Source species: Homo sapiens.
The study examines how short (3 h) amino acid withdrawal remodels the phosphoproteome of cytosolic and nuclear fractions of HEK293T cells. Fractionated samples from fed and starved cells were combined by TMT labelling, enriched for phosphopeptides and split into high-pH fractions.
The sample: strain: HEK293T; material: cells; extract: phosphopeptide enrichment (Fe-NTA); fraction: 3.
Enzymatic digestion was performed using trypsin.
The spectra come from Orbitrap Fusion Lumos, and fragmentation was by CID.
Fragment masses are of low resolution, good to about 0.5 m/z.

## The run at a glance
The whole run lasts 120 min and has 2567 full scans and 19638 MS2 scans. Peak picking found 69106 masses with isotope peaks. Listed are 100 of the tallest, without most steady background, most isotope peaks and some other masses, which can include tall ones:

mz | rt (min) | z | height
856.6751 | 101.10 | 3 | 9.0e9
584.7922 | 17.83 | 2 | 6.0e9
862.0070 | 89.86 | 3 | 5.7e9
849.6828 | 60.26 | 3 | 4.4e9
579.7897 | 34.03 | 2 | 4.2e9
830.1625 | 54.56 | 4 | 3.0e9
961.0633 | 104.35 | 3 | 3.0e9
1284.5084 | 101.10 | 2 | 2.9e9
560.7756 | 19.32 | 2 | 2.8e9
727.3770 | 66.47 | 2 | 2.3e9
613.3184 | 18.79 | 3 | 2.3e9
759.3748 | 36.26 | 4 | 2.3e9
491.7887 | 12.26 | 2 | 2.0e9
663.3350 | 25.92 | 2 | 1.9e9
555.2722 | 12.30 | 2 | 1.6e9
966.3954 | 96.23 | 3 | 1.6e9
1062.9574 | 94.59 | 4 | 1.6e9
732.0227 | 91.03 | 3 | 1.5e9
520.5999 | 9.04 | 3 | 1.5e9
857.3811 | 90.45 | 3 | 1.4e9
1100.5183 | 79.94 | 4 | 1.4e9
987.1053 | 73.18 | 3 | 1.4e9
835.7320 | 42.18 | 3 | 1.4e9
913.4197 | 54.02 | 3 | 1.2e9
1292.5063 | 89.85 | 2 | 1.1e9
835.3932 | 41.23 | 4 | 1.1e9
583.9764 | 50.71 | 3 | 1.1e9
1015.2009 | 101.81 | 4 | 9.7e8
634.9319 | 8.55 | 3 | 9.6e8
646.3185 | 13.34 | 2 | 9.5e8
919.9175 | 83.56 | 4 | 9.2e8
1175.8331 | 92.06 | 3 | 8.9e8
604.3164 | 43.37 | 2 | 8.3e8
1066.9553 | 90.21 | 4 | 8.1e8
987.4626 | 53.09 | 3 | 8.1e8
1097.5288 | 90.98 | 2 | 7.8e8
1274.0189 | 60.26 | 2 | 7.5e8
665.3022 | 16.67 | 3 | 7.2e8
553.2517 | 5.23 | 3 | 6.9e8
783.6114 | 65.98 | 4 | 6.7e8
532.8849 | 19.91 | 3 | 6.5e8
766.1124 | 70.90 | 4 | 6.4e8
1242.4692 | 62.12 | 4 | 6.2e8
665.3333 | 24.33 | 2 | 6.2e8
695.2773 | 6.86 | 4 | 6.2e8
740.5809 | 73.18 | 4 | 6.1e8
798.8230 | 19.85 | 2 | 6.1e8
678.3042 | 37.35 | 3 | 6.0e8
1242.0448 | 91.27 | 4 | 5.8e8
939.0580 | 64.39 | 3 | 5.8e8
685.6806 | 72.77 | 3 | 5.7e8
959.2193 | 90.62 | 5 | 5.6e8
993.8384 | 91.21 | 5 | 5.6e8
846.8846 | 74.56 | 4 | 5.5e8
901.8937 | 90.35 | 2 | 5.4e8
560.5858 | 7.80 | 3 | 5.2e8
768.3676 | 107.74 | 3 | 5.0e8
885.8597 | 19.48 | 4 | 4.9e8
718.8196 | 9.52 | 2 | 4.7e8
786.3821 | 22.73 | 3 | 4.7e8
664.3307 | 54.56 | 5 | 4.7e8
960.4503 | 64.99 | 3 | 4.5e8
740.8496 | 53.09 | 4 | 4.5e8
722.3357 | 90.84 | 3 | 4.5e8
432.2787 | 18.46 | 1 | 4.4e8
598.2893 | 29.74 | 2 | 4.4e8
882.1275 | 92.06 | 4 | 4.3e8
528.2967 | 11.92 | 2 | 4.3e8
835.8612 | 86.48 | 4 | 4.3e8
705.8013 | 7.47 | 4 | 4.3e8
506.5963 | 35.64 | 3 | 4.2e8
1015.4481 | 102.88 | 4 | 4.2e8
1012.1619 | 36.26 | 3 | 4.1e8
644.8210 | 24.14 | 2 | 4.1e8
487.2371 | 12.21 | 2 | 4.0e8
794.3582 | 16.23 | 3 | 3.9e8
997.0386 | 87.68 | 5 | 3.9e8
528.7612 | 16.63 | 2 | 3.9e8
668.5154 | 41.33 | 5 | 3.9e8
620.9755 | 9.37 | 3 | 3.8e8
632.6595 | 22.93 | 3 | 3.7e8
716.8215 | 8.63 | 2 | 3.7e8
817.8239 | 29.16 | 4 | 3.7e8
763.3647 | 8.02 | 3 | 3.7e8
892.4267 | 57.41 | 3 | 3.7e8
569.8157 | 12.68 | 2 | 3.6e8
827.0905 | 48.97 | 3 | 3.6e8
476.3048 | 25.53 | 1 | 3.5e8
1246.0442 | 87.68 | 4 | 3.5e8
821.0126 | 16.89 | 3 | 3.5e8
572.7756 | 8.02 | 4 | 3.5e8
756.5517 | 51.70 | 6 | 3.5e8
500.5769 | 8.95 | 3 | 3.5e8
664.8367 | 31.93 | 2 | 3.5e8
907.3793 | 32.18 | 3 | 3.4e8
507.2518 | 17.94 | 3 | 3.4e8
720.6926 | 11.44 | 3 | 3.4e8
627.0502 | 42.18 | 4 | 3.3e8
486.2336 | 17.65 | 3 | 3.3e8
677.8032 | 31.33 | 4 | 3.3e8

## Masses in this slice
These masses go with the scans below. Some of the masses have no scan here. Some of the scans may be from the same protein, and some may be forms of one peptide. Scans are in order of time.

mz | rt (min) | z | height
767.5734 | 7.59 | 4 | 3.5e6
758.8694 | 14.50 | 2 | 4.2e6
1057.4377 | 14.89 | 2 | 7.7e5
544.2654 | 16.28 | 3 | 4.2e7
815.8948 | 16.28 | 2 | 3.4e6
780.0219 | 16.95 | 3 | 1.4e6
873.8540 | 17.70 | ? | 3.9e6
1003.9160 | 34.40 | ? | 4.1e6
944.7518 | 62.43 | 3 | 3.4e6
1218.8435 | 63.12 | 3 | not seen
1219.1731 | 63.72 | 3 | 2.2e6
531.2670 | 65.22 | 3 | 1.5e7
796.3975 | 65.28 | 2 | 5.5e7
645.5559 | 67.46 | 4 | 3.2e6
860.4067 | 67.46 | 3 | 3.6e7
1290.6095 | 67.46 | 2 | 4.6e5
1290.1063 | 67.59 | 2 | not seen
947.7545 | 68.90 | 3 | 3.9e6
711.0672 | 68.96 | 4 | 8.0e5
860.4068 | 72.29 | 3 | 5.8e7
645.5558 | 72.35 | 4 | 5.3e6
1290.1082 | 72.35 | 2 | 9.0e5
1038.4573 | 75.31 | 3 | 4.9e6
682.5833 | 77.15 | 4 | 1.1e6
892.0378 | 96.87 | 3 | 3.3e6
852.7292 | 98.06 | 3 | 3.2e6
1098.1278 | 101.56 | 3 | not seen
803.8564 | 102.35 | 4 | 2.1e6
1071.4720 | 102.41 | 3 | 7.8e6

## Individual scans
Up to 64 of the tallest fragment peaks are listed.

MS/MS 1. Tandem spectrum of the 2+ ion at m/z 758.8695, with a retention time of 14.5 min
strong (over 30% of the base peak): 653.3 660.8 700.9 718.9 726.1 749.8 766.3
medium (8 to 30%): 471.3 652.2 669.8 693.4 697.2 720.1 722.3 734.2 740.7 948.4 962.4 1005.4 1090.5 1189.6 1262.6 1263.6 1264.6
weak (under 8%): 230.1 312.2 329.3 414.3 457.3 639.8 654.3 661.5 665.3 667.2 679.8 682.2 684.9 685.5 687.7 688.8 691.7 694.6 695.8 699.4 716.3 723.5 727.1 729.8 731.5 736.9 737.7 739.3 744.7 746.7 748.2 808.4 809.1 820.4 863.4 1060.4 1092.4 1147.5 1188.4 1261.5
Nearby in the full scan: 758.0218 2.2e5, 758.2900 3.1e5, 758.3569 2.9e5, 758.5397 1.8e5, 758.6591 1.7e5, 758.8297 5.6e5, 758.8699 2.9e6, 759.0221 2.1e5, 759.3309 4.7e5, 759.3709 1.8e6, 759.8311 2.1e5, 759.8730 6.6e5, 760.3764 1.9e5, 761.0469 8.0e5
Proposed sequence: [+229.1629]-PSGPES[+79.9663]PVQGPR
Confidence in the match: very strong, 99%
Not ruled out: none close
From: Histone-lysine N-methyltransferase 2B (KMT2B, Q9UMN6)
Fragment annotation:
| m/z | ion |
|---|---|
| 653.3 | y6 |
| 766.3 | b6-H3PO4 |
| 749.8 | p-H2O++ |
| 697.2 | b5 |
| 1090.5 | b9-H3PO4 |
| 1005.4 | y10-H3PO4 |
| 948.4 | y9-H3PO4 |
| 471.3 | b3 |
| 722.3 | y7-H3PO4 |
| 962.4 | b8-H3PO4 |
| 1188.4 | b9 |
| 414.3 | b2 |
| 329.3 | y3 |
| 457.3 | y4 |
| 820.4 | y7 |
| 654.3 | y6 M+1 |
| 1060.4 | b8 |
| 1092.4 | y11-H3PO4 |
| 1147.5 | b10-H3PO4 |
| 863.4 | b7-H3PO4 |
| 723.5 | y7-H3PO4 M+1 |
| 312.2 | y3-NH3 |

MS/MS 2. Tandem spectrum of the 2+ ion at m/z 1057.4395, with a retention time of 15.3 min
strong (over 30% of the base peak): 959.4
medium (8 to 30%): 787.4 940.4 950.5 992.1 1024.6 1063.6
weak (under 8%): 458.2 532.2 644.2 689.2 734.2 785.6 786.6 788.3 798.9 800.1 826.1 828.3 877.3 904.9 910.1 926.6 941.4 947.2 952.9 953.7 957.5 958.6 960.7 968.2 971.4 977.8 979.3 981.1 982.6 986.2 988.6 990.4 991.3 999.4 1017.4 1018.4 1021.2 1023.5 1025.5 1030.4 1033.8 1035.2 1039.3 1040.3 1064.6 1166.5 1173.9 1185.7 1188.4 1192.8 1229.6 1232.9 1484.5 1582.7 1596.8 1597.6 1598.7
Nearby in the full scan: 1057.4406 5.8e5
Proposed sequence: [+229.1629]-LDADS[+79.9663]DS[+79.9663]GDDSDK[+229.1629]R
Confidence in the match: weak, 60%
Not ruled out: [+229.1629]-LDADS[+79.9663]DSGDDS[+79.9663]DK[+229.1629]R - very weak, 25%
Too few site-determining ions to place the modification firmly.
From: Isoform 3 of Kinesin-like protein KIF1B (KIF1B, O60333-3)
Fragment annotation (top candidate):
| m/z | ion |
|---|---|
| 532.2 | y2 |
| 1188.4 | y8 |
| 828.3 | b6-H3PO4 |
| 458.2 | b2 |
| 1484.5 | b12-H3PO4 |

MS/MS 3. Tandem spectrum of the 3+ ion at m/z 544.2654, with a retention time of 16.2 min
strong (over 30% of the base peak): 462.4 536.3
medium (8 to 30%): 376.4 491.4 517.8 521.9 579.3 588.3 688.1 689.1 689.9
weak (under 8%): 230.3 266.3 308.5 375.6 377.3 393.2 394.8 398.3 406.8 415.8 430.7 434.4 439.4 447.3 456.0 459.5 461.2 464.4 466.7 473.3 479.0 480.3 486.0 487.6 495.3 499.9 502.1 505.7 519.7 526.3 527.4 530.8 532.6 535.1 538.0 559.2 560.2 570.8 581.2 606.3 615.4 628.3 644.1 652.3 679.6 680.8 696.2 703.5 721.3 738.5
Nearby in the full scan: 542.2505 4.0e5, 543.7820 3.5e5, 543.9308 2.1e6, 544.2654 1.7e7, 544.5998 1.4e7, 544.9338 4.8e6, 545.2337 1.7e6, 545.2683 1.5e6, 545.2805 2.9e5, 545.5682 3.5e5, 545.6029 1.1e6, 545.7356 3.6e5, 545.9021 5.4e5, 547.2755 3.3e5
Proposed sequence: [+229.1629]-YS[+79.9663]PPRDDDK[+229.1629]
Confidence in the match: very strong, 99%
Not ruled out: none close
From: E3 ubiquitin-protein ligase TRIP12 (TRIP12, Q14669)
Fragment annotation:
| m/z | ion |
|---|---|
| 536.3 | y7++ |
| 462.4 | b2-H3PO4 |
| 376.4 | y1 |
| 579.3 | b8-H3PO4++ |
| 588.3 | y3-H2O |
| 521.9 | b7-H3PO4++ |
| 491.4 | y2 |
| 464.4 | b6-H3PO4++ |
| 560.2 | b2 |
| 473.3 | y2-H2O |
| 628.3 | b8++ |
| 721.3 | y4 |
| 606.3 | y3 |
| 406.8 | b5-H3PO4++ |
| 393.2 | b1 |
| 377.3 | y1 M+1 |

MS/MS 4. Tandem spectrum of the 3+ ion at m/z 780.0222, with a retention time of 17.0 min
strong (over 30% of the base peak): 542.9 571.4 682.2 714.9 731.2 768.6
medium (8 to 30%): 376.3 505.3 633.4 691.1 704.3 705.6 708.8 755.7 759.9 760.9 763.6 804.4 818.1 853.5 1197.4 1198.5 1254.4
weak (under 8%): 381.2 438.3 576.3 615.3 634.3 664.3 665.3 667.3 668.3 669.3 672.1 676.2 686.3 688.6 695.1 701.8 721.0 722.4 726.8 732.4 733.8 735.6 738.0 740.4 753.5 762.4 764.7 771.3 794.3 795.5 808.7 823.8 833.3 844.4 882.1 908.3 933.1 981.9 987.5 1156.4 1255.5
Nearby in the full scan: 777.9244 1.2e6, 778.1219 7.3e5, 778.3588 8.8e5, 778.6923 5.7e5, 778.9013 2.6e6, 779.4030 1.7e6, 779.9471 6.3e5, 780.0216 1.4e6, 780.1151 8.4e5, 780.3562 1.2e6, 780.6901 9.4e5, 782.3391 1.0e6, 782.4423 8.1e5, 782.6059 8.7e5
Proposed sequence: [+229.1629]-GAAEGS[+79.9663]GGDGEGPPGEAGAEK[+229.1629]
Confidence in the match: very strong, 99%
Not ruled out: none close
From: Homeobox protein Hox-D11 (HOXD11, P31277)
Fragment annotation:
| m/z | ion |
|---|---|
| 542.9 | y9++ |
| 571.4 | y10++ |
| 704.3 | y5 or b15-H3PO4++ |
| 633.4 | y4 |
| 1197.4 | b11 |
| 804.4 | b17-H3PO4++ |
| 818.1 | b16++ |
| 1254.4 | b12 |
| 853.5 | b17++ or y16-H2O++ |
| 505.3 | y2 |
| 1198.5 | b11 M+1 |
| 376.3 | y1 |
| 1255.5 | b12 M+1 |
| 576.3 | y3 |
| 1156.4 | b12-H3PO4 |
| 664.3 | y12++ |
| 634.3 | y4 M+1 |
| 667.3 | b13-H2O++ |
| 987.5 | y8 |
| 933.1 | b20-H3PO4++ |
| 753.5 | b15++ |
| 615.3 | b5 |

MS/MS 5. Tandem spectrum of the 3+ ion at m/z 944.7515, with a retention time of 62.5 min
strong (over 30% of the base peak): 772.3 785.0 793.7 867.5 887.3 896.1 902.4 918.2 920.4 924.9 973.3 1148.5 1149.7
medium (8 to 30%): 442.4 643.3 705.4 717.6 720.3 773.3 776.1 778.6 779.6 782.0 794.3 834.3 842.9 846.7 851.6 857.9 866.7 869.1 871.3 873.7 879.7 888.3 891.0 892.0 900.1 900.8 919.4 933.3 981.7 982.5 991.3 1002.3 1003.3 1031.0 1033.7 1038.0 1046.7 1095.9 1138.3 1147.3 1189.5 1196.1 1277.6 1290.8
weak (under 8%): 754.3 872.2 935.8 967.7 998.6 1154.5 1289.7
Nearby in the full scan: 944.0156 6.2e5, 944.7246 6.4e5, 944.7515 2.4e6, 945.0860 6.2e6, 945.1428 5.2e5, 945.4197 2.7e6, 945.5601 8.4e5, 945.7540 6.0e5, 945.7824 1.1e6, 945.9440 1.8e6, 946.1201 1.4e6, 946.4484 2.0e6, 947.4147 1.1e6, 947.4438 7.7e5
Proposed sequence: [+229.1629]-QFSIQAEDERES[+79.9663]TDDESNPLGR
Confidence in the match: weak, 50%
Not ruled out: [+229.1629]-QFSIQAEDEREST[+79.9663]DDESNPLGR - weak, 50%
Too few site-determining ions to place the modification firmly.
From: E3 ubiquitin-protein ligase TRIP12 (TRIP12, Q14669)
Fragment annotation (top candidate):
| m/z | ion |
|---|---|
| 1148.5 | b8 |
| 924.9 | b14-H3PO4++ |
| 887.3 | y8 |
| 973.3 | b14++ |
| 772.3 | y7 |
| 1149.7 | b8 M+1 |
| 1002.3 | y9 |
| 842.9 | y14++ |
| 717.6 | b10++ |
| 643.3 | y6 |
| 782.0 | b11++ |
| 778.6 | y13++ |
| 888.3 | y8 M+1 |
| 1003.3 | y9 M+1 |
| 1046.7 | b16-H3PO4++ |
| 442.4 | y4 |
| 900.8 | y15++ |
| 1196.1 | b18++ |
| 773.3 | y7 M+1 |
| 705.4 | b4 |
| 1095.9 | b16++ |
| 1277.6 | b9 |
| 1031.0 | b15++ |
| 851.6 | y15-H3PO4++ |
| 754.3 | y7-H2O |

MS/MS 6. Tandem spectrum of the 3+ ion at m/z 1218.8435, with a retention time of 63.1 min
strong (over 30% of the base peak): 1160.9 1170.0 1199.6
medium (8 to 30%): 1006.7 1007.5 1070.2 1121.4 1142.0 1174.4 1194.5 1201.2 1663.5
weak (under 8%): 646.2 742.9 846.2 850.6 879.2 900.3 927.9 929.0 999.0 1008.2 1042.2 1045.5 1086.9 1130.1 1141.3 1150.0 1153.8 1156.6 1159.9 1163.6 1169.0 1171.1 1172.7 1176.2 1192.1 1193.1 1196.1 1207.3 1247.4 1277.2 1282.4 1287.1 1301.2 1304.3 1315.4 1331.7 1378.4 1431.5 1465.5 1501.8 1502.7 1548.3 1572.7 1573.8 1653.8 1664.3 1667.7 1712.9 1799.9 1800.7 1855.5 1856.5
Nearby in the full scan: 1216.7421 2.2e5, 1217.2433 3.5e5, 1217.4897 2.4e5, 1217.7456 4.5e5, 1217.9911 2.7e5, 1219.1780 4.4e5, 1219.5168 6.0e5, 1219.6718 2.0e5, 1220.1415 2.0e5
Proposed sequence: [+229.1629]-TDEAPQGAAASSSVAGAVGMTTSGESESDDS[+79.9663]EMGR
Confidence in the match: weak, 40%
Not ruled out: [+229.1629]-TDEAPQGAAASSSVAGAVGMTTSGESES[+79.9663]DDSEMGR - very weak, 35%; [+229.1629]-TDEAPQGAAASSSVAGAVGMTTSGES[+79.9663]ESDDSEMGR - very weak, 10%
Too few site-determining ions to place the modification firmly.
From: a variant or close relative of E3 ubiquitin-protein ligase TRIP12 (TRIP12, Q14669)
Fragment annotation (top candidate):
| m/z | ion |
|---|---|
| 1170.0 | y23++ |
| 1007.5 | y9-H3PO4 |
| 1121.4 | y23-H3PO4++ |
| 1174.4 | y10-H2O |
| 1663.5 | b33-H3PO4++ |
| 1070.2 | b9 |
| 1501.8 | b14 |
| 1304.3 | y11-NH3 |
| 646.2 | b4 |
| 1667.7 | y15 |
| 1799.9 | b18 |
| 1465.5 | y13 |
| 879.2 | y17-H3PO4++ |
| 1572.7 | b15 |
| 1855.5 | y17 |
| 1502.7 | b14 M+1 |
| 1573.8 | b15 M+1 |
| 1378.4 | y12 |

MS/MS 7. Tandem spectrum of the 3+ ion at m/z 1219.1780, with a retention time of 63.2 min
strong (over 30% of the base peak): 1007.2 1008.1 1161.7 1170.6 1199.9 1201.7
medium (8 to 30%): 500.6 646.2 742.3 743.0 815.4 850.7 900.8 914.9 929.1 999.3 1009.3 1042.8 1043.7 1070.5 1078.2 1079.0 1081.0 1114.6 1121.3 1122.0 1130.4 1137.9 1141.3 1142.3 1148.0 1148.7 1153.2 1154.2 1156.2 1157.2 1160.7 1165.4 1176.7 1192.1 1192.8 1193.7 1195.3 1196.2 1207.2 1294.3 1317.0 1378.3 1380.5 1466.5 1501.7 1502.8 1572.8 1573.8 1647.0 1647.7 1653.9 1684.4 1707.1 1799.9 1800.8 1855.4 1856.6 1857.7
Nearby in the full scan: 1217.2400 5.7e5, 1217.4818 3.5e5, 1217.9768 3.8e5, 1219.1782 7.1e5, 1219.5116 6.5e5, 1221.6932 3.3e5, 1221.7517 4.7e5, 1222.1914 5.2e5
Proposed sequence: [+229.1629]-TDEAPQGAAASSSVAGAVGMTTSGESESDDS[+79.9663]EMGR picked at isotope +1
Confidence in the match: very weak, 30%
Not ruled out: [+229.1629]-TDEAPQGAAASSSVAGAVGMTTSGESES[+79.9663]DDSEMGR picked at isotope +1 - very weak, 30%; [+229.1629]-TDEAPQGAAASSSVAGAVGMTTSGES[+79.9663]ESDDSEMGR picked at isotope +1 - very weak, 20%
Too few site-determining ions to place the modification firmly.
From: a variant or close relative of E3 ubiquitin-protein ligase TRIP12 (TRIP12, Q14669), if the peptide is right
Fragment annotation (top candidate):
| m/z | ion |
|---|---|
| 1007.2 | y9-H3PO4 |
| 1170.6 | y23++ |
| 900.8 | b18++ |
| 1800.8 | b18 M+1 |
| 999.3 | b8 |
| 1799.9 | b18 |
| 1141.3 | b10 |
| 646.2 | b4 |
| 1192.1 | y10 |
| 850.7 | b17++ or y16-H3PO4++ |
| 1501.7 | b14 |
| 1378.3 | y12 |
| 1142.3 | b10 M+1 |
| 929.1 | b19++ or y18-H3PO4++ |
| 1856.6 | y17 M+1 |
| 1502.8 | b14 M+1 |
| 1070.5 | b9 |
| 1572.8 | b15 |
| 1647.0 | b32++ |
| 1855.4 | y17 |

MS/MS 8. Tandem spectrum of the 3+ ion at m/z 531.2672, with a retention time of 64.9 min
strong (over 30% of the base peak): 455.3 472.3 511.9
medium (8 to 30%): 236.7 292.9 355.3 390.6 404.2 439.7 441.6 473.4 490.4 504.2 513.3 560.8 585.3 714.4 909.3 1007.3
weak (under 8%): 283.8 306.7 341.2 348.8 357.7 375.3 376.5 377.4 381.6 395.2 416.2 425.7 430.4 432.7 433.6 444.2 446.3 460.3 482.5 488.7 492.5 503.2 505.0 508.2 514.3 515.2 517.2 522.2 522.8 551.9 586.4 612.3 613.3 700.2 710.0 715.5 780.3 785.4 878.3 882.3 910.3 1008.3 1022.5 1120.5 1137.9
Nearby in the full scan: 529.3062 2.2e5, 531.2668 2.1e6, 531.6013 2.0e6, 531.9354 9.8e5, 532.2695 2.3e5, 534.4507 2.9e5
Proposed sequence: [+229.1629]-SES[+79.9663]PPAELPSLR
Confidence in the match: strong, 85%
Not ruled out: [+229.1629]-S[+79.9663]ESPPAELPSLR - very weak, 15%
Too few site-determining ions to place the modification firmly.
From: E3 ubiquitin-protein ligase TRIP12 (TRIP12, Q14669)
Fragment annotation (top candidate):
| m/z | ion |
|---|---|
| 472.3 | y4 |
| 455.3 | b7-H3PO4++ |
| 511.9 | b8-H3PO4++ |
| 390.6 | b6-H3PO4++ |
| 560.8 | b8++ or b9-H3PO4++ |
| 585.3 | y5 |
| 714.4 | y6 |
| 504.2 | b7++ |
| 439.7 | b6++ |
| 404.2 | b5++ |
| 1007.3 | b7 |
| 473.4 | y4 M+1 |
| 441.6 | y8++ |
| 236.7 | y4++ |
| 355.3 | b5-H3PO4++ |
| 909.3 | b7-H3PO4 |
| 490.4 | y9++ |
| 612.3 | b4-H3PO4 |
| 785.4 | y7 |
| 515.2 | b3-H3PO4 |
| 882.3 | y8 |
| 375.3 | y3 |
| 715.5 | y6 M+1 |
| 878.3 | b6 |
| 432.7 | y8-H2O++ |
| 780.3 | b6-H3PO4 |
| 1120.5 | b8 |
| 586.4 | y5 M+1 |
| 551.9 | b8-H2O++ |
| 357.7 | y6++ |
| 1022.5 | b8-H3PO4 |
| 1008.3 | b7 M+1 |
| 910.3 | b7-H3PO4 M+1 |

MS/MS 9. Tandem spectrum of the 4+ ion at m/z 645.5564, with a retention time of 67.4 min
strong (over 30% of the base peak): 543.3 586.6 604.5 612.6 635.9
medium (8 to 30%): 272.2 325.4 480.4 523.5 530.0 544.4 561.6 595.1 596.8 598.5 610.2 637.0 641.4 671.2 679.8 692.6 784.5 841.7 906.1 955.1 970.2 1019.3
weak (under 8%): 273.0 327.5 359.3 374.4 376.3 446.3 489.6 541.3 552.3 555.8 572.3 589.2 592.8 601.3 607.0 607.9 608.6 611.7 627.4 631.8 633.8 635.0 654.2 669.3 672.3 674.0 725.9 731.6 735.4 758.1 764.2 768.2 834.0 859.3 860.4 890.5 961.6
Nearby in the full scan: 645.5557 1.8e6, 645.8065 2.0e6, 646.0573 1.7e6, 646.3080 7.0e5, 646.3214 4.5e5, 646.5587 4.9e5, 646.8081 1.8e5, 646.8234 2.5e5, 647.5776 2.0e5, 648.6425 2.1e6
Proposed sequence: [+229.1629]-RPPS[+79.9663]PDVIVLS[+79.9663]DNEQPSSPR
Confidence in the match: very strong, 99%
Not ruled out: none close
From: Transcriptional repressor p66-alpha (GATAD2A, Q86YP4)
Fragment annotation:
| m/z | ion |
|---|---|
| 543.3 | y5 |
| 635.9 | b9++ |
| 586.6 | b8++ |
| 641.4 | p-H2O++++ |
| 692.6 | b10++ |
| 272.2 | y2 |
| 1019.3 | b15++ |
| 970.2 | b15-H3PO4++ |
| 544.4 | y5 M+1 |
| 671.2 | y6 |
| 906.1 | b14-H3PO4++ |
| 784.5 | b12-H3PO4++ |
| 955.1 | b14++ |
| 841.7 | b13-H3PO4++ |
| 530.0 | b7++ |
| 480.4 | b6++ |
| 325.4 | b4-H3PO4++ |
| 446.3 | y4 |
| 359.3 | y3 |
| 890.5 | b13++ |
| 552.3 | a3 |
| 672.3 | y6 M+1 |

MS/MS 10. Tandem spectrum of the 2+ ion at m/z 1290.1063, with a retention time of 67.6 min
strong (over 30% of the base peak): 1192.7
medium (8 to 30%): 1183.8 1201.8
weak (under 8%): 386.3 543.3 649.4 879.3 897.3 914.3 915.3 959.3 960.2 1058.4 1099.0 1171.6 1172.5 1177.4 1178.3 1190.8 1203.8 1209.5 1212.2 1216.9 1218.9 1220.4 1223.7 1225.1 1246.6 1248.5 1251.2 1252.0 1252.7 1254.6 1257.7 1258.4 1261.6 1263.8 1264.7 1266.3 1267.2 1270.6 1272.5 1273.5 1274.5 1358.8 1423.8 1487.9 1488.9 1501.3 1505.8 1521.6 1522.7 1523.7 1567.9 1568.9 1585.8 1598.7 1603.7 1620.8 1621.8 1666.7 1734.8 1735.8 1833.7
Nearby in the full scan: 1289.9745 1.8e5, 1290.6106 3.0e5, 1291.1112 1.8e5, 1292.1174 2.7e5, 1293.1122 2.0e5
Proposed sequence: [+229.1629]-RPPS[+79.9663]PDVIVLSDNEQPSS[+79.9663]PR
Confidence in the match: weak, 55%
Not ruled out: [+229.1629]-RPPS[+79.9663]PDVIVLS[+79.9663]DNEQPSSPR - very weak, 20%; [+229.1629]-RPPS[+79.9663]PDVIVLSDNEQPS[+79.9663]SPR - very weak, 15%
Too few site-determining ions to place the modification firmly.
From: Transcriptional repressor p66-alpha (GATAD2A, Q86YP4)
Fragment annotation (top candidate):
| m/z | ion |
|---|---|
| 649.4 | b4-H3PO4 |
| 1735.8 | y15 |
| 1270.6 | b9 |
| 1568.9 | b12-NH3 |
| 1734.8 | y16-H3PO4 |
| 1178.3 | y10-H2O |
| 1487.9 | b12-H3PO4 |

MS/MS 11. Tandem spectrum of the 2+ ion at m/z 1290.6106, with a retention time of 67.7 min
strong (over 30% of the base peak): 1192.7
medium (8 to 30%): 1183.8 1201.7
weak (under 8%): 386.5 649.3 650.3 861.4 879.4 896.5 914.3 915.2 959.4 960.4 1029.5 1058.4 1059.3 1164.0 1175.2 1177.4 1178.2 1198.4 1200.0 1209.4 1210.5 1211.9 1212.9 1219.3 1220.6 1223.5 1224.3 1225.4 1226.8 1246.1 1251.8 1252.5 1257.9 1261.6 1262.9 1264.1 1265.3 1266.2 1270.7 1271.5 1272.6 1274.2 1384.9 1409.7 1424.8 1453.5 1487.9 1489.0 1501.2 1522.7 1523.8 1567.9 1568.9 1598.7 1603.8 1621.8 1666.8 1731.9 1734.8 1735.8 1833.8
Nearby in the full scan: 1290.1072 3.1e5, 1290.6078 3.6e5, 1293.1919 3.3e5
Proposed sequence: [+229.1629]-RPPS[+79.9663]PDVIVLSDNEQPSS[+79.9663]PR picked at isotope +1
Confidence in the match: weak, 55%
Not ruled out: [+229.1629]-RPPS[+79.9663]PDVIVLS[+79.9663]DNEQPSSPR picked at isotope +1 - very weak, 15%; [+229.1629]-RPPS[+79.9663]PDVIVLSDNEQPS[+79.9663]SPR picked at isotope +1 - very weak, 15%
Too few site-determining ions to place the modification firmly.
From: Transcriptional repressor p66-alpha (GATAD2A, Q86YP4)
Fragment annotation (top candidate):
| m/z | ion |
|---|---|
| 649.3 | b4-H3PO4 |
| 1735.8 | y15 |
| 1522.7 | y14-H3PO4 |
| 959.4 | b6 |
| 1270.7 | b9 |
| 1568.9 | b12-NH3 |
| 1523.8 | y14-H3PO4 M+1 |
| 1252.5 | b9-H2O |
| 896.5 | y8-H3PO4 |
| 861.4 | b6-H3PO4 |
| 650.3 | b4-H3PO4 M+1 |
| 1271.5 | b9 M+1 |
| 1487.9 | b12-H3PO4 |
| 1734.8 | y16-H3PO4 |

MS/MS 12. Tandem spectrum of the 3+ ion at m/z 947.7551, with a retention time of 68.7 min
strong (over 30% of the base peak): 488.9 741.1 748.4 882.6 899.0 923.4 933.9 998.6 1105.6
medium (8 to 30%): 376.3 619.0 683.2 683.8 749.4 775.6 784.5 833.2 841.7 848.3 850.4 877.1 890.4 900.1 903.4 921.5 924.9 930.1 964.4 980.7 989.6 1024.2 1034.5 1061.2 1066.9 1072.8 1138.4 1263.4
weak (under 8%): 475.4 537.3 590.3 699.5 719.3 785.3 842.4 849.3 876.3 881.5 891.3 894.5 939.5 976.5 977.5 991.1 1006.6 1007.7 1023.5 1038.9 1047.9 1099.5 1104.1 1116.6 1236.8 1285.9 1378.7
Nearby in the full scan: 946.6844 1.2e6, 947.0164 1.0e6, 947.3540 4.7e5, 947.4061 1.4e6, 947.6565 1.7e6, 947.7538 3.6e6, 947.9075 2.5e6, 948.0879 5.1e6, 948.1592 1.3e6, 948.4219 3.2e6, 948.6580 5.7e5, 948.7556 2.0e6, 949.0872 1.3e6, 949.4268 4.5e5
Proposed sequence: [+229.1629]-QRPSYDIFEDS[+79.9663]DDSEPGGPPAPR
Confidence in the match: strong, 95%
Not ruled out: none close
From: Histone-lysine N-methyltransferase 2B (KMT2B, Q9UMN6)
Fragment annotation:
| m/z | ion |
|---|---|
| 933.9 | y17++ or b14-H3PO4++ |
| 741.1 | b10++ |
| 748.4 | y8 |
| 488.9 | b6++ |
| 998.6 | b15-H3PO4++ |
| 890.4 | b13-H3PO4++ |
| 1072.8 | y19++ |
| 833.2 | b12-H3PO4++ |
| 1066.9 | y20-H3PO4++ |
| 964.4 | y10 |
| 683.2 | b9++ |
| 749.4 | y8 M+1 |
| 877.1 | y16++ |
| 775.6 | b11-H3PO4++ |
| 619.0 | b8++ |
| 537.3 | y5 |
| 1023.5 | y19-H3PO4++ |
| 939.5 | b13++ |
| 976.5 | b6 |
| 1378.7 | y14-H3PO4 |
| 991.1 | y18++ |
| 1104.1 | b18-H3PO4++ |

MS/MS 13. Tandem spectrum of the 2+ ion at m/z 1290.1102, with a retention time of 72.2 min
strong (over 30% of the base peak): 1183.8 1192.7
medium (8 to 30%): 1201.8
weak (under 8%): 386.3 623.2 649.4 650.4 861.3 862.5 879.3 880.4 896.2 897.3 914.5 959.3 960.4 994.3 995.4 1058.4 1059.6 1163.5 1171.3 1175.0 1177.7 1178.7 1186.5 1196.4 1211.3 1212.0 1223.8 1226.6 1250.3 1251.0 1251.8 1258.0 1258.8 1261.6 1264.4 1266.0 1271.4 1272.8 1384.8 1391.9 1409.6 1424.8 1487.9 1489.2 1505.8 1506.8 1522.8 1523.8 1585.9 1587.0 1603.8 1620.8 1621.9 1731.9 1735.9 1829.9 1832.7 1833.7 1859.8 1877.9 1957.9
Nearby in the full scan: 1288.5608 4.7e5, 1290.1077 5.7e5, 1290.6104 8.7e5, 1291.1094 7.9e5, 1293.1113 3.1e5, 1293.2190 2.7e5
Proposed sequence: [+229.1629]-RPPS[+79.9663]PDVIVLSDNEQPSS[+79.9663]PR
Confidence in the match: moderate, 75%
Not ruled out: [+229.1629]-RPPS[+79.9663]PDVIVLSDNEQPS[+79.9663]SPR - very weak, 15%
Too few site-determining ions to place the modification firmly.
From: Transcriptional repressor p66-alpha (GATAD2A, Q86YP4)
Fragment annotation (top candidate):
| m/z | ion |
|---|---|
| 649.4 | b4-H3PO4 |
| 994.3 | y8 |
| 1735.9 | y15 |
| 959.3 | b6 |
| 1585.9 | b12 |
| 386.3 | b1 |
| 1523.8 | y14-H3PO4 M+1 |
| 650.4 | b4-H3PO4 M+1 |
| 1620.8 | y14 |
| 1522.8 | y14-H3PO4 |
| 896.2 | y8-H3PO4 |
| 995.4 | y8 M+1 |
| 1487.9 | b12-H3PO4 |

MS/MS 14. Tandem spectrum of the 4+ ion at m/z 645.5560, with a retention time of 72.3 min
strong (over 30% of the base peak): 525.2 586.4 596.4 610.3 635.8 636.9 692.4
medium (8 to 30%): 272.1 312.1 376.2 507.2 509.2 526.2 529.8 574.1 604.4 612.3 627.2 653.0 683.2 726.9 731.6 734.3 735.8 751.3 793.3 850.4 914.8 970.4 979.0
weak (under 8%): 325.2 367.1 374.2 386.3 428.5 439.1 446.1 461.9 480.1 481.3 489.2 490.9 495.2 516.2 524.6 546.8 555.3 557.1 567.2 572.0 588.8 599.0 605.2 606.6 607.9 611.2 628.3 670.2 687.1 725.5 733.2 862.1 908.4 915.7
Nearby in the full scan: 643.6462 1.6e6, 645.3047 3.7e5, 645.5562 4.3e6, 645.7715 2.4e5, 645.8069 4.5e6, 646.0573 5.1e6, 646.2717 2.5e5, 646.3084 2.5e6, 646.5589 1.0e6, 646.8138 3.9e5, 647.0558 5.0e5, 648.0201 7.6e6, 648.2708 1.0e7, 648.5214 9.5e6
Same precursor as scan 9, but 5 min later. A modification may sit on another residue here, which would move the fragments between the two sites. Shared peaks include that scan's b7++, b8++, b9++, b10++ and y2.
Proposed sequence: [+229.1629]-RPPS[+79.9663]PDVIVLSDNEQPSS[+79.9663]PR
Confidence in the match: strong, 90%
Not ruled out: [+229.1629]-RPPS[+79.9663]PDVIVLSDNEQPS[+79.9663]SPR - very weak, 10%
Too few site-determining ions to place the modification firmly.
From: Transcriptional repressor p66-alpha (GATAD2A, Q86YP4)
Fragment annotation (top candidate):
| m/z | ion |
|---|---|
| 692.4 | b10++ |
| 635.8 | b9++ |
| 525.2 | y5-H3PO4 |
| 586.4 | b8++ |
| 979.0 | b15++ or b16-H3PO4++ |
| 914.8 | b14++ |
| 793.3 | b12++ |
| 272.1 | y2 |
| 726.9 | b11-H2O++ |
| 850.4 | b13++ |
| 735.8 | b11++ |
| 312.1 | y5++ |
| 751.3 | y6 |
| 529.8 | b7++ |
| 734.3 | y6-NH3 |
| 509.2 | y4-NH3 |
| 376.2 | y6++ |
| 439.1 | y3 |
| 687.1 | b11-H3PO4++ |
| 325.2 | b4-H3PO4++ |
| 599.0 | y10++ |
| 386.3 | b1 |

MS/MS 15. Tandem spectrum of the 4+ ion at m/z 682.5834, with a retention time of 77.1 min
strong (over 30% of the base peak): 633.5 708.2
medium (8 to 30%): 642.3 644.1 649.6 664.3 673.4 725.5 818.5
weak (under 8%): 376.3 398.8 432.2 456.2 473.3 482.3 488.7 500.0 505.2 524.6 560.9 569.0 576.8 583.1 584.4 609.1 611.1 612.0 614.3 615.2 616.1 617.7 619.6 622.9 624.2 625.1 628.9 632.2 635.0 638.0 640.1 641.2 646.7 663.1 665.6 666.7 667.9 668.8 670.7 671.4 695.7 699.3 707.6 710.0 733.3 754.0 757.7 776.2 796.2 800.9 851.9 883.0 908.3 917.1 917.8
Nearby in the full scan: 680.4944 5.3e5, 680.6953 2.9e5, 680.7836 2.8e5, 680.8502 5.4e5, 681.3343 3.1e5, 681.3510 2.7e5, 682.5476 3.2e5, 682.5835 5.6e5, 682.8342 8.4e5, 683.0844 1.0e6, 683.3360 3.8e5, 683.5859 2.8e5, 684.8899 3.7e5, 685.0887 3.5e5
Proposed sequence: [+229.1629]-GVLDLDRPGEPAGEES[+79.9663]PGPLQER
Confidence in the match: very strong, 99%
Not ruled out: none close
From: Histone-lysine N-methyltransferase 2B (KMT2B, Q9UMN6)
Fragment annotation:
| m/z | ion |
|---|---|
| 818.5 | b14++ |
| 642.3 | y5 |
| 725.5 | b12++ |
| 699.3 | y6 |
| 754.0 | b13++ |
| 883.0 | b15++ |
| 614.3 | b4 |

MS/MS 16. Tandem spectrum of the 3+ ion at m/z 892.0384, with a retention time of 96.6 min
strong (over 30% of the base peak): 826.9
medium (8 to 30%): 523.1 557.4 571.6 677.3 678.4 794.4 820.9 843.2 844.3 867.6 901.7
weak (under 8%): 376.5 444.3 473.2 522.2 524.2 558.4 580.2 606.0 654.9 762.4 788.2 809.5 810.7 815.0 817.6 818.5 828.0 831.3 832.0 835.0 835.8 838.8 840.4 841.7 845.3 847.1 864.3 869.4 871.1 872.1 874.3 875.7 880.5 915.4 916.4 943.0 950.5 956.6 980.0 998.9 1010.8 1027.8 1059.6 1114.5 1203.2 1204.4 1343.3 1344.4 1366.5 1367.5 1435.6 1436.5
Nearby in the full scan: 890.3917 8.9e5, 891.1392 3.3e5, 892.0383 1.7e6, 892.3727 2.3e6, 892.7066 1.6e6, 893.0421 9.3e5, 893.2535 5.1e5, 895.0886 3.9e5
Proposed sequence: [+229.1629]-TLLPWDS[+79.9663]DES[+79.9663]PEAS[+79.9663]PGPPGPR
Confidence in the match: strong, 95%
Not ruled out: none close
From: Histone-lysine N-methyltransferase 2B (KMT2B, Q9UMN6)
Fragment annotation:
| m/z | ion |
|---|---|
| 677.3 | y7 |
| 557.4 | b3 |
| 844.3 | y8 |
| 571.6 | y11++ |
| 523.1 | y10++ or y5 |
| 678.4 | y7 M+1 |
| 845.3 | y8 M+1 |
| 1059.6 | y18++ |
| 558.4 | b3 M+1 |
| 950.5 | b14-H3PO4++ |
| 915.4 | y9 |
| 1436.5 | b10-H3PO4 M+1 |
| 1435.6 | b10-H3PO4 |
| 840.4 | b5 |
| 654.9 | y12++ |
| 831.3 | b12-H3PO4++ |
| 580.2 | y6 |
| 916.4 | y9 M+1 |
| 522.2 | y11-H3PO4++ |
| 444.3 | b2 |
| 998.9 | b15-H3PO4++ |
| 1367.5 | b9 M+1 |
| 1366.5 | b9 |

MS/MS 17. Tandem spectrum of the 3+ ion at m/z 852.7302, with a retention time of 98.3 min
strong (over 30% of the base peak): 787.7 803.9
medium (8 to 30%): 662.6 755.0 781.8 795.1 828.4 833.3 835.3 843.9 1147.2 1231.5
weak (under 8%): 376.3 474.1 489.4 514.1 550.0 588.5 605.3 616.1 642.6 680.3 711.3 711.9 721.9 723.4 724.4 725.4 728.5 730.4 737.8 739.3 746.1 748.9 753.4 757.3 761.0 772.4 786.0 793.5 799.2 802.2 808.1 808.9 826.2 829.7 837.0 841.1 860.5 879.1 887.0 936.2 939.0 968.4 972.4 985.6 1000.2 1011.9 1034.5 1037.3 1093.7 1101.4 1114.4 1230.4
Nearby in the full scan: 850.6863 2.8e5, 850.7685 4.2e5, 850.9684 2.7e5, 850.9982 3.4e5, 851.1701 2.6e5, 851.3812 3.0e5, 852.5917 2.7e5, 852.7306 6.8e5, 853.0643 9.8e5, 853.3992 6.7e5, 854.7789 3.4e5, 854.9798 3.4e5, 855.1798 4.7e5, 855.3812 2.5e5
Proposed sequence: [+229.1629]-DDS[+79.9663]LDLS[+79.9663]PQGRLS[+79.9663]DVLK[+229.1629]
Confidence in the match: strong, 90%
Not ruled out: none close
From: E3 ubiquitin-protein ligase TRIP12 (TRIP12, Q14669)
Fragment annotation:
| m/z | ion |
|---|---|
| 787.7 | b11++ |
| 795.1 | y11++ or b12-H3PO4++ |
| 835.3 | b12-H2O++ or b12-NH3++ |
| 843.9 | b12++ |
| 662.6 | y10-H3PO4++ or y9++ |
| 588.5 | y3 |
| 985.6 | b15-H3PO4++ |
| 757.3 | b5-H3PO4 |
| 376.3 | y1 |
| 772.4 | y5-H3PO4 |
| 746.1 | y11-H3PO4++ |
| 968.4 | b6 |
| 550.0 | y8-H3PO4++ |
| 1034.5 | b15++ |
| 489.4 | y2 |

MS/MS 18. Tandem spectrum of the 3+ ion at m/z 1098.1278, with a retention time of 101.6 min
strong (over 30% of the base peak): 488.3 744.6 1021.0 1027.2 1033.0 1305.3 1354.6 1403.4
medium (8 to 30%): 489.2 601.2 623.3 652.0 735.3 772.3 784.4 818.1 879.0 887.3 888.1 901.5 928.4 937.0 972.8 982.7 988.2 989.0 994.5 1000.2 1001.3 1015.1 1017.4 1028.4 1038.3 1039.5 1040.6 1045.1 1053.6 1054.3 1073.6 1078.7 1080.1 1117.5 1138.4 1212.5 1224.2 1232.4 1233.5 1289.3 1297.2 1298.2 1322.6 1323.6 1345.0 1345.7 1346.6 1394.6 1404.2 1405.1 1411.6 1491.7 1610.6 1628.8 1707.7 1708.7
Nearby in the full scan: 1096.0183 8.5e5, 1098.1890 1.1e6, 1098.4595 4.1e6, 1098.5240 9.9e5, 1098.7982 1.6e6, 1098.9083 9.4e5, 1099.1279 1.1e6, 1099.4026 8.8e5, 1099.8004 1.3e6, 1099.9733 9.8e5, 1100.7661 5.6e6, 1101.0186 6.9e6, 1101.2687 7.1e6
Proposed sequence: [+229.1629]-LLDLS[+79.9663]DSTS[+79.9663]VAS[+79.9663]FPSADETDGNLPESR
Confidence in the match: very weak, 25%
Not ruled out: [+229.1629]-LLDLSDS[+79.9663]TS[+79.9663]VAS[+79.9663]FPSADETDGNLPESR - very weak, 15%; [+229.1629]-LLDLS[+79.9663]DSTS[+79.9663]VASFPS[+79.9663]ADETDGNLPESR - very weak, 10%; [+229.1629]-LLDLS[+79.9663]DS[+79.9663]TSVAS[+79.9663]FPSADETDGNLPESR - very weak, 10%
Too few site-determining ions to place the modification firmly.
From: Rho-associated protein kinase 1 (ROCK1, Q13464), if the peptide is right
Fragment annotation (top candidate):
| m/z | ion |
|---|---|
| 1354.6 | b23-H3PO4++ |
| 1403.4 | b23++ |
| 744.6 | y14++ |
| 488.3 | y4 |
| 1305.3 | y23++ |
| 1021.0 | y19-H3PO4++ |
| 937.0 | y17++ |
| 901.5 | y16++ |
| 888.1 | y17-H3PO4++ |
| 1491.7 | b11 |
| 601.2 | y5 |
| 1322.6 | b10-H3PO4 |
| 1053.6 | b7 |
| 887.3 | y8 |
| 1232.4 | y11 |
| 1707.7 | b13-H3PO4 |
| 988.2 | y9 |
| 489.2 | y4 M+1 |
| 1708.7 | b13-H3PO4 M+1 |
| 1323.6 | b10-H3PO4 M+1 |
| 1039.5 | b17-H3PO4++ |
| 772.3 | y7 |
| 1117.5 | y10 |
| 989.0 | y9 M+1 |
| 1212.5 | y22-H2O++ or b20-H3PO4++ |
| 1289.3 | b21++ |
| 818.1 | y15++ |

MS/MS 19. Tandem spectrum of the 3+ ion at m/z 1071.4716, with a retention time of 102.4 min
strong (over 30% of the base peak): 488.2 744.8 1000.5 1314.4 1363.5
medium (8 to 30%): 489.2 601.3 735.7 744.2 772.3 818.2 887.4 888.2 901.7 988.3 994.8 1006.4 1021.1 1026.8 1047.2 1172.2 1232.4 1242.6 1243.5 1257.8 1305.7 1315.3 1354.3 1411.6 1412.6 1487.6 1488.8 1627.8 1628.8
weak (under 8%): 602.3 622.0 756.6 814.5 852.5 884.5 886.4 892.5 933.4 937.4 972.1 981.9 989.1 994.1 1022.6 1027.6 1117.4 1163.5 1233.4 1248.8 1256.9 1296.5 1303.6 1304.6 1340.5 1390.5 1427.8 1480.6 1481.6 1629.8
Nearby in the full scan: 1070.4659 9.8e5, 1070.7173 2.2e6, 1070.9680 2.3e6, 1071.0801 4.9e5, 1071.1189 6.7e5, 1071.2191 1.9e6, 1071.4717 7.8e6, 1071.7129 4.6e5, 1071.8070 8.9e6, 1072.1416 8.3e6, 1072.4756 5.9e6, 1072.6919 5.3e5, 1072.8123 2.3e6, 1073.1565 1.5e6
Proposed sequence: [+229.1629]-LLDLS[+79.9663]DSTSVAS[+79.9663]FPSADETDGNLPESR
Confidence in the match: weak, 45%
Not ruled out: [+229.1629]-LLDLSDS[+79.9663]TSVAS[+79.9663]FPSADETDGNLPESR - very weak, 25%; [+229.1629]-LLDLSDSTS[+79.9663]VAS[+79.9663]FPSADETDGNLPESR - very weak, 15%; [+229.1629]-LLDLSDST[+79.9663]SVAS[+79.9663]FPSADETDGNLPESR - very weak, 10%
Too few site-determining ions to place the modification firmly.
From: Rho-associated protein kinase 1 (ROCK1, Q13464)
Fragment annotation (top candidate):
| m/z | ion |
|---|---|
| 1363.5 | b23++ |
| 488.2 | y4 |
| 744.8 | y14++ |
| 1314.4 | b23-H3PO4++ |
| 1627.8 | b13-H3PO4 |
| 1628.8 | b13-H3PO4 M+1 |
| 901.7 | y16++ |
| 818.2 | y15++ |
| 601.3 | y5 |
| 887.4 | y8 |
| 1232.4 | y11 |
| 489.2 | y4 M+1 |
| 772.3 | y7 |
| 1242.6 | b10-H3PO4 |
| 1243.5 | b10-H3PO4 M+1 |
| 1257.8 | b22-H3PO4++ |
| 1487.6 | y14 |
| 1411.6 | b11 |
| 1172.2 | b20-H3PO4++ |
| 988.3 | y9 |
| 1488.8 | y14 M+1 |
| 1233.4 | y11 M+1 |
| 814.5 | b13-H3PO4++ |
| 1480.6 | b12-H3PO4 |
| 989.1 | y9 M+1 |
| 852.5 | y16-H3PO4++ |
| 1390.5 | y13 |
| 1117.4 | y10 |
| 1303.6 | y12 |
| 602.3 | y5 M+1 |
| 1163.5 | b19++ |
| 1481.6 | b12-H3PO4 M+1 |
| 1340.5 | b10 |
| 981.9 | b16-H2O++ |

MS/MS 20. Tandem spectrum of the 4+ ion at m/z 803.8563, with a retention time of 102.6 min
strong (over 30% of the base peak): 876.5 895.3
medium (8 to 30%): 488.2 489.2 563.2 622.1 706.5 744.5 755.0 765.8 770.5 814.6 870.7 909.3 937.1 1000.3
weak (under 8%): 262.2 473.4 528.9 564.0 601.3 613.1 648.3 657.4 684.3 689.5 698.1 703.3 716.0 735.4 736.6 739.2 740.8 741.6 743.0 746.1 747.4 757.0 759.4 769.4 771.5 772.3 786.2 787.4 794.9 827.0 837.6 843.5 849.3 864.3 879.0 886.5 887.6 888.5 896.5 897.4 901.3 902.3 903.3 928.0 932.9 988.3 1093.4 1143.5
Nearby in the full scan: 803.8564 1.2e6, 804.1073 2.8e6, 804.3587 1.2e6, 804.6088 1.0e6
Proposed sequence: [+229.1629]-LLDLSDS[+79.9663]TSVAS[+79.9663]FPSADETDGNLPESR
Confidence in the match: weak, 55%
Not ruled out: [+229.1629]-LLDLSDST[+79.9663]SVAS[+79.9663]FPSADETDGNLPESR - very weak, 20%; [+229.1629]-LLDLSDSTS[+79.9663]VAS[+79.9663]FPSADETDGNLPESR - very weak, 10%
Too few site-determining ions to place the modification firmly.
From: Rho-associated protein kinase 1 (ROCK1, Q13464)
Fragment annotation (top candidate):
| m/z | ion |
|---|---|
| 488.2 | y4 |
| 622.1 | b10-H3PO4++ |
| 937.1 | y17++ |
| 744.5 | y14++ |
| 814.6 | b13-H3PO4++ |
| 706.5 | b11++ |
| 489.2 | y4 M+1 |
| 601.3 | y5 |
| 772.3 | y7 |
| 886.5 | b6 |
| 988.3 | y9 |
| 262.2 | y2 |
| 684.3 | b4 |

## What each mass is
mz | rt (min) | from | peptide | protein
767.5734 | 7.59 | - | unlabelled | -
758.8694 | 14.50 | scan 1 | [+229.1629]-PSGPES[+79.9663]PVQGPR | KMT2B
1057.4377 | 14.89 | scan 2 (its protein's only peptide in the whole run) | [+229.1629]-LDADS[+79.9663]DS[+79.9663]GDDSDK[+229.1629]R (site uncertain) | KIF1B (rests on one peptide)
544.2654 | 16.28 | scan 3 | [+229.1629]-YS[+79.9663]PPRDDDK[+229.1629] | TRIP12
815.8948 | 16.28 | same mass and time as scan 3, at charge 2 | [+229.1629]-YS[+79.9663]PPRDDDK[+229.1629] | TRIP12
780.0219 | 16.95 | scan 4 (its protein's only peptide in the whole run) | [+229.1629]-GAAEGS[+79.9663]GGDGEGPPGEAGAEK[+229.1629] | HOXD11 (rests on one peptide)
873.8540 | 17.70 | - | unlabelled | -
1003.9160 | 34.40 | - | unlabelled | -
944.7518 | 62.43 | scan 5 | [+229.1629]-QFSIQAEDERES[+79.9663]TDDESNPLGR (site uncertain) | TRIP12
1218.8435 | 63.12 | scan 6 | [+229.1629]-TDEAPQGAAASSSVAGAVGMTTSGESESDDS[+79.9663]EMGR (site uncertain) | a variant or close relative of TRIP12
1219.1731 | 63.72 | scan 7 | [+229.1629]-TDEAPQGAAASSSVAGAVGMTTSGESESDDS[+79.9663]EMGR picked at isotope +1 (only a guess) | a variant or close relative of TRIP12, if the peptide is right
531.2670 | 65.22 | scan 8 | [+229.1629]-SES[+79.9663]PPAELPSLR (site uncertain) | TRIP12
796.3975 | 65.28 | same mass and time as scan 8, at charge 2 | [+229.1629]-SES[+79.9663]PPAELPSLR (site uncertain) | TRIP12
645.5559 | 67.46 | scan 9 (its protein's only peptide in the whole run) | [+229.1629]-RPPS[+79.9663]PDVIVLS[+79.9663]DNEQPSSPR | GATAD2A (rests on one peptide)
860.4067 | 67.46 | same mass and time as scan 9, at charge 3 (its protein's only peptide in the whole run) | [+229.1629]-RPPS[+79.9663]PDVIVLS[+79.9663]DNEQPSSPR | GATAD2A (rests on one peptide)
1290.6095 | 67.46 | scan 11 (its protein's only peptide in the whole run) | [+229.1629]-RPPS[+79.9663]PDVIVLSDNEQPSS[+79.9663]PR picked at isotope +1 (site uncertain) | GATAD2A (rests on one peptide)
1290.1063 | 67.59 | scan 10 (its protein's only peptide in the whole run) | [+229.1629]-RPPS[+79.9663]PDVIVLSDNEQPSS[+79.9663]PR (site uncertain) | GATAD2A (rests on one peptide)
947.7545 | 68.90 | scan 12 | [+229.1629]-QRPSYDIFEDS[+79.9663]DDSEPGGPPAPR | KMT2B
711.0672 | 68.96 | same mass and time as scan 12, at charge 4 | [+229.1629]-QRPSYDIFEDS[+79.9663]DDSEPGGPPAPR | KMT2B
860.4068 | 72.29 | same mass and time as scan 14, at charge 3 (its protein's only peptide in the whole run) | [+229.1629]-RPPS[+79.9663]PDVIVLSDNEQPSS[+79.9663]PR (site uncertain) | GATAD2A (rests on one peptide)
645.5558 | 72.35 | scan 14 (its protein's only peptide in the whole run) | [+229.1629]-RPPS[+79.9663]PDVIVLSDNEQPSS[+79.9663]PR (site uncertain) | GATAD2A (rests on one peptide)
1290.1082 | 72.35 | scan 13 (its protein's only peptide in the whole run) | [+229.1629]-RPPS[+79.9663]PDVIVLSDNEQPSS[+79.9663]PR (site uncertain) | GATAD2A (rests on one peptide)
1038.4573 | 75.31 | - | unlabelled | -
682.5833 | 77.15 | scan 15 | [+229.1629]-GVLDLDRPGEPAGEES[+79.9663]PGPLQER | KMT2B
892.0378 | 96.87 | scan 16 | [+229.1629]-TLLPWDS[+79.9663]DES[+79.9663]PEAS[+79.9663]PGPPGPR | KMT2B
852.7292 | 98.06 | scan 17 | [+229.1629]-DDS[+79.9663]LDLS[+79.9663]PQGRLS[+79.9663]DVLK[+229.1629] | TRIP12
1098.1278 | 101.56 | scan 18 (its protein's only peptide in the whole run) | [+229.1629]-LLDLS[+79.9663]DSTS[+79.9663]VAS[+79.9663]FPSADETDGNLPESR (only a guess) | ROCK1, if the peptide is right (rests on one peptide)
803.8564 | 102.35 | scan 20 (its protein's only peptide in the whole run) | [+229.1629]-LLDLSDS[+79.9663]TSVAS[+79.9663]FPSADETDGNLPESR (site uncertain) | ROCK1 (rests on one peptide)
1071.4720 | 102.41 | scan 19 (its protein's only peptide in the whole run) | [+229.1629]-LLDLS[+79.9663]DSTSVAS[+79.9663]FPSADETDGNLPESR (site uncertain) | ROCK1 (rests on one peptide)

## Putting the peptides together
- Scans 1, 12, 15 and 16: 4 peptides of Histone-lysine N-methyltransferase 2B (KMT2B, Q9UMN6). These scans cover residues 856-867, 1026-1046, 1082-1104 and 2333-2355 of its 2715 residues.
- Scans 3, 5, 6, 8 and 17: 5 peptides of E3 ubiquitin-protein ligase TRIP12 (TRIP12, Q14669) or of its close relatives. Scan 7 may belong here too.